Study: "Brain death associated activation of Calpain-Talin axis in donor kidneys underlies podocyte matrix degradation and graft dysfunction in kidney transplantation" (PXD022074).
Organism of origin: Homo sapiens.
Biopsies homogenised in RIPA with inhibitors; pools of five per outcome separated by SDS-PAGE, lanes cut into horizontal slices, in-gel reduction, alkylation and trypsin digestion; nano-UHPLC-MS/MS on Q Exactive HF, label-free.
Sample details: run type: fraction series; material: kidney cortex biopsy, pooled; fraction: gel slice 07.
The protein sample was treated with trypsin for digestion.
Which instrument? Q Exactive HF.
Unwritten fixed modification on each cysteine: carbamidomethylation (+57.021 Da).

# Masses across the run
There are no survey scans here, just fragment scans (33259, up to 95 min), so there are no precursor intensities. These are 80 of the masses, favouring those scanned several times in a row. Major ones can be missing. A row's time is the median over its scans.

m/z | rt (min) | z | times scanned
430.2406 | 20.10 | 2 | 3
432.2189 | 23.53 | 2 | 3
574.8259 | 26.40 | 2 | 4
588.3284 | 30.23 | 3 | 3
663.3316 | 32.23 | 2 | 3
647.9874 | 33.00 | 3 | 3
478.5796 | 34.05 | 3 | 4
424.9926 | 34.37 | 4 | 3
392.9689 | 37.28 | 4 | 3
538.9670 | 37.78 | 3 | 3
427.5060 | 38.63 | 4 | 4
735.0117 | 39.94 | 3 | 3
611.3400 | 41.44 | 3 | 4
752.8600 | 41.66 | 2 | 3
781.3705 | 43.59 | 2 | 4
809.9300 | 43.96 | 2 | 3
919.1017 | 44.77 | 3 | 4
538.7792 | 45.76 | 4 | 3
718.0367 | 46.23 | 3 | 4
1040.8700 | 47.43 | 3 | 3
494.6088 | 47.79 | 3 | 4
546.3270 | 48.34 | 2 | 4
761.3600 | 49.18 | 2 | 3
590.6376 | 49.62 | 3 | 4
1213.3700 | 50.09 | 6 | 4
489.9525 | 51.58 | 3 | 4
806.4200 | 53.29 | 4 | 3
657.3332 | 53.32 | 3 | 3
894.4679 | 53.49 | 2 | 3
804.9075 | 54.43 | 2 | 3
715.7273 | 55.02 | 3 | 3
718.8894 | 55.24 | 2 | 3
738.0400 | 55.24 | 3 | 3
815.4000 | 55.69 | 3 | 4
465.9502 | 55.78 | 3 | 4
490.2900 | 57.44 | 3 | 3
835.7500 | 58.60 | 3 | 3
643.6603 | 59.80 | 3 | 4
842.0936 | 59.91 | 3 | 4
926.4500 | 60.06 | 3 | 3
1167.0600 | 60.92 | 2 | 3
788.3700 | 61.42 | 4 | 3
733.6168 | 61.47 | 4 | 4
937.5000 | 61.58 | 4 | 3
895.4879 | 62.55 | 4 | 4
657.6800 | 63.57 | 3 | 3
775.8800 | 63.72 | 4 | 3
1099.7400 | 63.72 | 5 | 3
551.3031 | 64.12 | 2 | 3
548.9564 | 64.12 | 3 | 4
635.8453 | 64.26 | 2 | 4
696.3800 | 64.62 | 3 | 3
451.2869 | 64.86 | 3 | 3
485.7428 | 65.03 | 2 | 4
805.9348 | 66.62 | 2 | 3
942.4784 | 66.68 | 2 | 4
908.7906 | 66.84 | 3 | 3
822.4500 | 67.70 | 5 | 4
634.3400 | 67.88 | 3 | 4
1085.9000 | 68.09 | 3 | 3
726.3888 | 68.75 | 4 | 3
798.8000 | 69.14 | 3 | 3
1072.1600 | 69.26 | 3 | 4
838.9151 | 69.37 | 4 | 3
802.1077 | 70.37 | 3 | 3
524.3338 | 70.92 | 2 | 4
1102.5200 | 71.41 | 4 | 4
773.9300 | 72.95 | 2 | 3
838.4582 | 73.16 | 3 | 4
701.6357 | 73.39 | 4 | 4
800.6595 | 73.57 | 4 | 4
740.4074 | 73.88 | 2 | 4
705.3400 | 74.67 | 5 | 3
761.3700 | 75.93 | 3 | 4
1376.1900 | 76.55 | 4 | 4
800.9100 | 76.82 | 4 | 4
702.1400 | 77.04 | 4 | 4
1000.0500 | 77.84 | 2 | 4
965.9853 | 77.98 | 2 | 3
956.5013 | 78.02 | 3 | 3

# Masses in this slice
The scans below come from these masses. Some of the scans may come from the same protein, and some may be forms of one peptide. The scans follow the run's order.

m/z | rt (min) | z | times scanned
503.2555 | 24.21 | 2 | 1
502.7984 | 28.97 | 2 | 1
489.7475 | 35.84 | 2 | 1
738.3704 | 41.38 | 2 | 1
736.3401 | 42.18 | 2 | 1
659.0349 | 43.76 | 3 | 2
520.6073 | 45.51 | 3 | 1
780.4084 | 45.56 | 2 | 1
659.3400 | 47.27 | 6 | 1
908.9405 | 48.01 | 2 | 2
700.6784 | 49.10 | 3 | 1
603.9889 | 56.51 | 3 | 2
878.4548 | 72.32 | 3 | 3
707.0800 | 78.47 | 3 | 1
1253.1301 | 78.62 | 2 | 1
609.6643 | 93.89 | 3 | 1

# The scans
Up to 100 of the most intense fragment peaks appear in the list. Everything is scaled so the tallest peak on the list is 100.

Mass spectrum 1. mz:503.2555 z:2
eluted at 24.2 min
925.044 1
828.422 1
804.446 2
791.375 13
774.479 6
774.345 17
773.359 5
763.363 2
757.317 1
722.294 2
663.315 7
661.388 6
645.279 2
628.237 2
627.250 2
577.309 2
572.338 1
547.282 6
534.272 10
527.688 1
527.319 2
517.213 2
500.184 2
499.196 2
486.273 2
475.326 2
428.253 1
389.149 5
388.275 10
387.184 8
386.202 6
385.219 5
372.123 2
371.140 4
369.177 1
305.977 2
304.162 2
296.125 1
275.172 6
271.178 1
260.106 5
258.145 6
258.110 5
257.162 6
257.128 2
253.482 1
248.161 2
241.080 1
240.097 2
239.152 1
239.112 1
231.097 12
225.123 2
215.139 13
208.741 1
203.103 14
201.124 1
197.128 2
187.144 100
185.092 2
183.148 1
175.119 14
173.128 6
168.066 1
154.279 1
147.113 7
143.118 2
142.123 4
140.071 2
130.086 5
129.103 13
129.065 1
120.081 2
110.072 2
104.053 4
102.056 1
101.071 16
Interpretation: TIQEMQQK, firm, 99%
Protein: Alpha-actinin-4 (ACTN4, O43707)
Peaks accounted for:
101.071 imm. Q
102.056 imm. E
104.053 imm. M
129.103 y1-H2O
130.086 y1-NH3
147.113 y1
187.144 a2
197.128 b2-H2O
215.139 b2
240.097 internal QE-H2O
257.162 y2-H2O
258.110 internal QE
258.145 y2-NH3
260.106 internal MQ
275.172 y2
371.140 internal QEM-H2O
385.219 y3-H2O
386.202 y3-NH3
387.184 y6-H2O²⁺
389.149 internal QEM
534.272 y4
663.315 y5
773.359 y6-H2O
774.345 y6-NH3
791.375 y6

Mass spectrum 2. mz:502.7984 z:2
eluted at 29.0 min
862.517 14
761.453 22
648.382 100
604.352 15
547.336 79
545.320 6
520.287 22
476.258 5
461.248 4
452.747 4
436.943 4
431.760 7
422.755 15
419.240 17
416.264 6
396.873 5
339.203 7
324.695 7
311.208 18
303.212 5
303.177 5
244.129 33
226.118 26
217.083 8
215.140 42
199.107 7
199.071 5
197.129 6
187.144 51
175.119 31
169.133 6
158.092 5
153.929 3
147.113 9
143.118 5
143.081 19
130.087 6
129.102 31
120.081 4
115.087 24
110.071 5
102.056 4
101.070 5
Interpretation: AATITPFRK, firm, 99%
Protein: NAD(P) transhydrogenase, mitochondrial (NNT, Q13423)
Peaks accounted for:
115.087 a2
120.081 imm. F
129.102 y1-H2O
130.087 y1-NH3
143.081 b2
147.113 y1
187.144 internal TI-CO
197.129 internal TI-H2O
199.107 internal TP
215.140 internal TI
226.118 b3-H2O
244.129 b3
303.212 y2
324.695 y5²⁺
339.203 b4-H2O
422.755 y7-H2O²⁺
431.760 y7²⁺
547.336 y4
648.382 y5
862.517 y7

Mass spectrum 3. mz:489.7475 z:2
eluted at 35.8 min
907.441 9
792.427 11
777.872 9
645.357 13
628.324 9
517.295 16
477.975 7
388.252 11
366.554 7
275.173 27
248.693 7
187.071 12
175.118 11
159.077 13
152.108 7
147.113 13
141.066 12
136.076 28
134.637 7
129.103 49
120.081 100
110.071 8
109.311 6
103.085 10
Interpretation: ADFQELGAK, firm, 99%
Protein: Multimerin-2 (MMRN2, Q9H8L6)
Peaks accounted for:
120.081 imm. F
129.103 y1-H2O
147.113 y1
159.077 a2
187.071 b2
275.173 y3
388.252 y4
517.295 y5
628.324 y6-NH3
645.357 y6
792.427 y7
907.441 y8

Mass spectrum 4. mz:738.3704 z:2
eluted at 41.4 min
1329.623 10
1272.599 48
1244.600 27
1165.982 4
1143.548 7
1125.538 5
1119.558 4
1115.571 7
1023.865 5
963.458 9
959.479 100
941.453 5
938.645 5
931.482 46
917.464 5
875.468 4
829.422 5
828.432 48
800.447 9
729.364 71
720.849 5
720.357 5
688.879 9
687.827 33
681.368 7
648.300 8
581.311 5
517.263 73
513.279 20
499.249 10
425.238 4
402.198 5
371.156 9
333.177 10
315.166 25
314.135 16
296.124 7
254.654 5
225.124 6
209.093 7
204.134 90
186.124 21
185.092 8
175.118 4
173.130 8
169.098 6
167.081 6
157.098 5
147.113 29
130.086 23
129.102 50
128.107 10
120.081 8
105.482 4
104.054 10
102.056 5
Interpretation: [Acetyl]-ISNRPAFMPSEGK, tentative, 45%; or [Acetyl]-LSNRPAFMPSEGK, tentative, 45%
I/L variants: identical fragment masses.
Protein: Alpha-actinin-4 (ACTN4, O43707) (or a close relative)
Fragments explained for the first candidate:
102.056 imm. E
104.054 imm. M
120.081 imm. F
128.107 a1
129.102 y1-H2O
130.086 y1-NH3
147.113 y1
157.098 internal PS-CO
167.081 internal PS-H2O
169.098 internal PA
185.092 internal PS
186.124 y2-H2O
204.134 y2
225.124 b2-H2O
296.124 internal PSE-H2O
314.135 internal PSE
315.166 y3-H2O
333.177 y3
371.156 internal PSEG
402.198 y4-H2O
499.249 y5-H2O
513.279 b4
517.263 y5
648.300 y6
681.368 b6
729.364 precursor-H2O²⁺
828.432 b7
931.482 a8
941.453 b8-H2O
959.479 b8
963.458 y9
1115.571 a10
1119.558 y10
1125.538 b10-H2O
1143.548 b10
1244.600 a11
1272.599 b11
1329.623 b12

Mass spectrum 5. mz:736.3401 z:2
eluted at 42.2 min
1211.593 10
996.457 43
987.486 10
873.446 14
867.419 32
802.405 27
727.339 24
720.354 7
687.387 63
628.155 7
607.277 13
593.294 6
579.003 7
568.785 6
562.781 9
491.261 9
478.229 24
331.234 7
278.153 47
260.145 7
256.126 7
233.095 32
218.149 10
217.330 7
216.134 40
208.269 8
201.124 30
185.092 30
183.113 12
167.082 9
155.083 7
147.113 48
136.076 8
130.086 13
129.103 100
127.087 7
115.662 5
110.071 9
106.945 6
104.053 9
Interpretation: EMSKEFIEAEMK, good, 90%
Protein: NAD(P) transhydrogenase, mitochondrial (NNT, Q13423)
Peaks accounted for:
104.053 imm. M
129.103 y1-H2O
130.086 y1-NH3
147.113 y1
216.134 internal SK
233.095 a2
278.153 y2
478.229 y4
562.781 y9²⁺
607.277 y5
720.354 y6
727.339 precursor-H2O²⁺
867.419 y7
996.457 y8
1211.593 y10

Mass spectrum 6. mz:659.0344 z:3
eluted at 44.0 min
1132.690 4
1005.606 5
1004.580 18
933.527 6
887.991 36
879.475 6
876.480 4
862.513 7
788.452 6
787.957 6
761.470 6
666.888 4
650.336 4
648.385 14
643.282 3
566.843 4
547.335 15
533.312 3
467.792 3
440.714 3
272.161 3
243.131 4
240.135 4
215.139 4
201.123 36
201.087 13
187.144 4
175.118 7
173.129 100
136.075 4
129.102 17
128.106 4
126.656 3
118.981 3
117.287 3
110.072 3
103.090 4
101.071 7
Compared with scan 2, this peptide measures about 970.50 Da heavier. Shared peaks include scan 2's y4, y5 and y7.
Interpretation: TVAELEAEKAATITPFRK, firm, 99%
Protein: NAD(P) transhydrogenase, mitochondrial (NNT, Q13423)
Peaks accounted for:
129.102 y1-H2O
173.129 a2
187.144 internal TI-CO
201.087 internal AE
201.123 b2
215.139 internal TI
272.161 b3
547.335 y4
566.843 y10²⁺
648.385 y5
666.888 y12²⁺
761.470 y6
787.957 y14²⁺
788.452 y14²⁺ 13C
862.513 y7
879.475 y16-NH3²⁺
887.991 y16²⁺
1004.580 y9
1132.690 y10

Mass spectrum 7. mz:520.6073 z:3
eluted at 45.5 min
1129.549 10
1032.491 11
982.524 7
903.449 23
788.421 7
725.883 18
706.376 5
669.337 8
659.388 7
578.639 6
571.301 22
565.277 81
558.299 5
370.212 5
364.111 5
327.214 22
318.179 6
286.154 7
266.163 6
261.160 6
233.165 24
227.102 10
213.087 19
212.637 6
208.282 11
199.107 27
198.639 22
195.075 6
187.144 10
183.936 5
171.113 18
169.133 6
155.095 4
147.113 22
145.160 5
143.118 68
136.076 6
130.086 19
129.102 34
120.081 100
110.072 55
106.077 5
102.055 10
Interpretation: GLFLPEDENLREK, firm, 99%
Protein: Aspartyl/asparaginyl beta-hydroxylase (ASPH, Q12797)
Peaks accounted for:
102.055 imm. E
120.081 imm. F
129.102 y1-H2O
130.086 y1-NH3
143.118 a2
147.113 y1
171.113 b2
199.107 internal PE-CO
227.102 internal PE
233.165 internal LF-CO
261.160 internal LF
318.179 b3
565.277 y9²⁺
659.388 y5
788.421 y6
903.449 y7
1032.491 y8
1129.549 y9

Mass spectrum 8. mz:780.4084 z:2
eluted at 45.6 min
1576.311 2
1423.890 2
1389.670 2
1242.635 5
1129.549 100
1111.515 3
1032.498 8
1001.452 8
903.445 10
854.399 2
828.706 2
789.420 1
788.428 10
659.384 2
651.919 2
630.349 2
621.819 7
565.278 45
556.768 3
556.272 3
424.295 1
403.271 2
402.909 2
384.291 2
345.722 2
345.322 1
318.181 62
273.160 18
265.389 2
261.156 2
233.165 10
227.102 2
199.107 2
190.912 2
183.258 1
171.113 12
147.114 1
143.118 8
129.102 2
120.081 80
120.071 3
The same neutral mass as scan 7, in a different charge state and at about the same time. The peaks in common include scan 7's b3, y1, y5, y6, y7, y8, y9 and y9²⁺.
Interpretation: GLFLPEDENLREK, firm, 99%
Protein: Aspartyl/asparaginyl beta-hydroxylase (ASPH, Q12797)
Peaks accounted for:
120.081 imm. F
129.102 y1-H2O
143.118 a2
147.114 y1
171.113 b2
199.107 internal PE-CO
227.102 internal PE
318.181 b3
556.272 y9-H2O²⁺
556.768 y9-NH3²⁺
565.278 y9²⁺
621.819 y10²⁺
659.384 y5
788.428 y6
903.445 y7
1032.498 y8
1129.549 y9
1242.635 y10

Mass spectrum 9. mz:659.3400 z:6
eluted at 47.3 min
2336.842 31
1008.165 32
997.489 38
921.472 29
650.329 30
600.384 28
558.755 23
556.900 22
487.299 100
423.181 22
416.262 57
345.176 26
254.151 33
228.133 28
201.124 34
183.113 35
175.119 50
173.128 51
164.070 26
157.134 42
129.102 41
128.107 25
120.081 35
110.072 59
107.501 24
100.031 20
Interpretation: VTALEQASEPPRPAEHLEPSHDAGREEAATTALAGLAR selected as M+2, tentative, 60%; or none of these, tentative, 40%
Protein: Multimerin-2 (MMRN2, Q9H8L6), if the peptide is right
Peaks accounted for:
110.072 imm. H
173.128 a2
175.119 y1
183.113 b2-H2O
201.124 b2
254.151 b3-H2O
345.176 internal AATT
416.262 y4
487.299 y5
600.384 y6

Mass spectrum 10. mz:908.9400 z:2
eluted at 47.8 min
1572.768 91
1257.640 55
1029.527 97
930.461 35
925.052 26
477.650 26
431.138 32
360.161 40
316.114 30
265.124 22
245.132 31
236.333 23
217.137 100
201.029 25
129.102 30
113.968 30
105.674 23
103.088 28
Interpretation: MLDAEDIVNTARPDEK, good, 90%
Protein: Alpha-actinin-4 (ACTN4, O43707)
Peaks accounted for:
129.102 y1-H2O
217.137 a2
245.132 b2
316.114 internal DAE
360.161 b3
431.138 internal DAED
930.461 y8
1029.527 y9
1257.640 y11
1572.768 y14

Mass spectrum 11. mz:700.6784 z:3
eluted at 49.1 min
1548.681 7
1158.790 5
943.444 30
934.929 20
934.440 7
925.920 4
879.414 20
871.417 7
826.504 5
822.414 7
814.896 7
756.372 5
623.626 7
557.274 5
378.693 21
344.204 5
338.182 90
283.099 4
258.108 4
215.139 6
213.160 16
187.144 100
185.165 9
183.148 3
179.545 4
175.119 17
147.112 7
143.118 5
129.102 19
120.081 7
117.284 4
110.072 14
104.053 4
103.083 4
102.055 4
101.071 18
Interpretation: TIQEMQQKLEDFRDYR, firm, 99%
Protein: Alpha-actinin-4 (ACTN4, O43707)
Peaks accounted for:
101.071 imm. Q
102.055 imm. E
104.053 imm. M
120.081 imm. F
175.119 y1
187.144 a2
215.139 b2
258.108 internal QE
338.182 y2
378.693 y5²⁺
557.274 y8²⁺
756.372 y5
814.896 y12²⁺
871.417 y6
879.414 y13²⁺
934.440 y14-H2O²⁺
934.929 y14-NH3²⁺
943.444 y14²⁺

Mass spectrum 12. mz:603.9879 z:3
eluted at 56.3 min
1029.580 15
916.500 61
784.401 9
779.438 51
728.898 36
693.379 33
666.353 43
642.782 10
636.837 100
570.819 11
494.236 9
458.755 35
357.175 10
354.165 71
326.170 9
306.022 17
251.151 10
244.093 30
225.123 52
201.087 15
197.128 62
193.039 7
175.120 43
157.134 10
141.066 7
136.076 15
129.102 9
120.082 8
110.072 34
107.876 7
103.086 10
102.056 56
Interpretation: [Gln->pyro-Glu]-QLEAIDQLHLEYAKR, firm, 99%
Protein: Alpha-actinin-4 (ACTN4, O43707)
Peaks accounted for:
102.056 imm. E
110.072 imm. H
136.076 imm. Y
175.120 y1
197.128 a2
201.087 internal EA
225.123 b2
244.093 internal DQ
251.151 internal LH
326.170 a3
354.165 b3
357.175 internal IDQ
458.755 y7²⁺
494.236 internal DQLH
636.837 y10²⁺
666.353 y5
693.379 y11²⁺
728.898 y12²⁺
779.438 y6
916.500 y7
1029.580 y8

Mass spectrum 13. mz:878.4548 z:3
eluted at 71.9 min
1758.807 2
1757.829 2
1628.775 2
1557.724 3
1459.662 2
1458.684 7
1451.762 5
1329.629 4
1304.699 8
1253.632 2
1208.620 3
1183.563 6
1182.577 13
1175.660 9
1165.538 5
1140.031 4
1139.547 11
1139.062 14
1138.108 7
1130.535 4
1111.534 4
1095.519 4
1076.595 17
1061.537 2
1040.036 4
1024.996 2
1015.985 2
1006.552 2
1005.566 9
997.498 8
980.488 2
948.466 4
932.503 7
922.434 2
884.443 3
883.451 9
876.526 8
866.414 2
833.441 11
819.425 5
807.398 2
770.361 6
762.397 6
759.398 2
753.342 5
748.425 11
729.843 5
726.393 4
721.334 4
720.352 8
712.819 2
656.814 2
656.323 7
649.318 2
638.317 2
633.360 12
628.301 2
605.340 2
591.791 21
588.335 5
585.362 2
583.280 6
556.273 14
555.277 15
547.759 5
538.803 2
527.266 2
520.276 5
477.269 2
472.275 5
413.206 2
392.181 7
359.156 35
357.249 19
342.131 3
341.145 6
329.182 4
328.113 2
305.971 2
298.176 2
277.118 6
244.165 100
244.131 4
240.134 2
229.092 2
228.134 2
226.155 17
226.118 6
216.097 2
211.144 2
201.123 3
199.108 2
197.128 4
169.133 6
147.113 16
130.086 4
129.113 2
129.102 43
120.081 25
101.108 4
Interpretation: KDDPVTNLNNAFEVAEKYLDIPK, firm, 99%
Protein: Alpha-actinin-4 (ACTN4, O43707)
Peaks accounted for:
101.108 a1
120.081 imm. F
129.102 y1-H2O
130.086 y1-NH3
147.113 y1
169.133 internal PV-CO
197.128 internal PV
201.123 internal VT
211.144 internal IP
216.097 internal TN
226.118 b2-H2O
226.155 y2-H2O
228.134 internal NL
229.092 internal NN
244.131 b2
244.165 y2
277.118 internal FE
298.176 internal PVT
328.113 internal DDP
329.182 internal TNL
341.145 b3-H2O
342.131 b3-NH3
357.249 y3
359.156 b3
392.181 internal YLD
413.206 internal DPVT
472.275 y4
520.276 internal KYLD
538.803 y9²⁺
547.759 b10-NH3²⁺
555.277 b5
556.273 b10²⁺
583.280 b11-NH3²⁺
585.362 y5
588.335 y10²⁺
591.791 b11²⁺
638.317 b6-H2O
656.323 b6
656.814 b12-NH3²⁺
721.334 b13-NH3²⁺
726.393 y12²⁺
729.843 b13²⁺
748.425 y6
753.342 b7-NH3
770.361 b7
866.414 b8-NH3
876.526 y7
883.451 b8
932.503 y16²⁺
997.498 b9
1005.566 y8
1015.985 b18-H2O²⁺
1024.996 b18²⁺
1040.036 y18²⁺
1076.595 y9
1111.534 b10
1130.535 b20-NH3²⁺
1138.108 y20²⁺
1139.062 b20²⁺
1165.538 b11-NH3
1175.660 y10
1182.577 b11
1304.699 y11
1329.629 b12
1451.762 y12
1458.684 b13
1628.775 b15
1757.829 b16

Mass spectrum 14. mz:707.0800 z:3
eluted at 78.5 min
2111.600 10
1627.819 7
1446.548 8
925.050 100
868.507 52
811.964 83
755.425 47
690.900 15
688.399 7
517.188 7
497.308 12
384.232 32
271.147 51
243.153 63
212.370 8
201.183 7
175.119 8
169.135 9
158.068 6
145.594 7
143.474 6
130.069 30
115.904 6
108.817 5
Interpretation: [Delta:H(2)C(2)]-LMLLLEVISGERLPKPER, speculative, 30%; or none of these, fair, 70%
Protein: Alpha-actinin-4 (ACTN4, O43707), if the peptide is right
Peaks accounted for:
175.119 y1
243.153 a2
271.147 b2
384.232 b3
690.900 b12²⁺
755.425 y13²⁺
811.964 y14²⁺
868.507 y15²⁺
925.050 y16²⁺

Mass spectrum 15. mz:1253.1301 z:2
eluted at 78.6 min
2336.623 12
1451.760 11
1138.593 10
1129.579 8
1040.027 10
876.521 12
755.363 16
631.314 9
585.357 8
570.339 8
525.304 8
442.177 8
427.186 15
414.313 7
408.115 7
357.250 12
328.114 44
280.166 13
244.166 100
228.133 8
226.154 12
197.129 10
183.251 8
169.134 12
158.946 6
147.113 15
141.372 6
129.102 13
Against scan 13, the neutral mass is about 128.10 Da lighter. Recurring here: scan 13's y1, y2, y3, y5, y7, y12 and y18²⁺. Moved by the same mass: that scan's b5 to 427.186 (b4 here), b8 to 755.363 (b7 here).
Interpretation: DDPVTNLNNAFEVAEKYLDIPK, good, 90%
Protein: Alpha-actinin-4 (ACTN4, O43707)
Peaks accounted for:
129.102 y1-H2O
147.113 y1
169.134 internal PV-CO
197.129 internal PV
226.154 y2-H2O
228.133 internal NL
244.166 y2
328.114 b3
357.250 y3
427.186 b4
525.304 internal PVTNL
585.357 y5
755.363 b7
876.521 y7
1040.027 y18²⁺
1129.579 y20-NH3²⁺
1451.760 y12

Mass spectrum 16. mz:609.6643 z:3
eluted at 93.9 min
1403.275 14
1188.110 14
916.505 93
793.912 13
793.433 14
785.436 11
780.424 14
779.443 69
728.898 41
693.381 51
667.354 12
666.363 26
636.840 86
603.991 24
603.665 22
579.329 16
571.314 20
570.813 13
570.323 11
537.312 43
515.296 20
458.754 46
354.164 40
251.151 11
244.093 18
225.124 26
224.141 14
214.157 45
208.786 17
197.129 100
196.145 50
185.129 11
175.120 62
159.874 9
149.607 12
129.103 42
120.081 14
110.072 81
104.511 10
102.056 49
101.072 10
Compared with scan 12, the neutral mass is about 17.03 Da heavier. Shared peaks include that scan's y1, y5, y6, y7, y7²⁺, y10²⁺, y11²⁺ and y12²⁺.
Interpretation: QLEAIDQLHLEYAKR, firm, 99%
Protein: Alpha-actinin-4 (ACTN4, O43707)
Peaks accounted for:
101.072 a1
102.056 imm. E
110.072 imm. H
175.120 y1
185.129 internal AI
214.157 a2
224.141 b2-H2O
225.124 b2-NH3
244.093 internal DQ
251.151 internal LH
354.164 b3-NH3
458.754 y7²⁺
515.296 y8²⁺
537.312 y4
570.323 y9-H2O²⁺
570.813 y9-NH3²⁺
579.329 y9²⁺
603.665 precursor-H2O³⁺
603.991 precursor-NH3³⁺
636.840 y10²⁺
666.363 y5
693.381 y11²⁺
728.898 y12²⁺
779.443 y6
793.433 y13²⁺
916.505 y7

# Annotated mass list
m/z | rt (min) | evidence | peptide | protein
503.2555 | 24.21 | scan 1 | TIQEMQQK | ACTN4
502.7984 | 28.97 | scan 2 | AATITPFRK | NNT
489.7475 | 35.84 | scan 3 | ADFQELGAK | MMRN2
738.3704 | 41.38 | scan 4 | [Acetyl]-ISNRPAFMPSEGK (I or L uncertain) | ACTN4 (or a close relative)
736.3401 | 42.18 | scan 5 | EMSKEFIEAEMK | NNT
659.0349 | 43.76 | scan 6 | TVAELEAEKAATITPFRK | NNT
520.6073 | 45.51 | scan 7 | GLFLPEDENLREK | ASPH
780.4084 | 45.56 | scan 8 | GLFLPEDENLREK | ASPH
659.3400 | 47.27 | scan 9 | VTALEQASEPPRPAEHLEPSHDAGREEAATTALAGLAR selected as M+2 (uncertain) | MMRN2, if the peptide is right
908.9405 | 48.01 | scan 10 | MLDAEDIVNTARPDEK | ACTN4
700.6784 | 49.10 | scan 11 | TIQEMQQKLEDFRDYR | ACTN4
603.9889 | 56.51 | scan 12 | [Gln->pyro-Glu]-QLEAIDQLHLEYAKR | ACTN4
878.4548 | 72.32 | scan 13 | KDDPVTNLNNAFEVAEKYLDIPK | ACTN4
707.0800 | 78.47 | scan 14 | [Delta:H(2)C(2)]-LMLLLEVISGERLPKPER (only a guess) | ACTN4, if the peptide is right
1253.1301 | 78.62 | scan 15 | DDPVTNLNNAFEVAEKYLDIPK | ACTN4
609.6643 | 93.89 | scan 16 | QLEAIDQLHLEYAKR | ACTN4

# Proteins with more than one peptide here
- Scans 1, 4, 10, 11, 12, 13, 15 and 16: 7 peptides of Alpha-actinin-4 (ACTN4, O43707). These scans cover residues 217-255, 324-339, 366-378 and 522-536 of its 911 residues. 1 of the peptides could also come from a close relative. Scan 14 may belong here too.
- Scans 2, 5 and 6: 3 peptides of NAD(P) transhydrogenase, mitochondrial (NNT, Q13423). These scans cover residues 291-302 and 454-471 of its 1086 residues.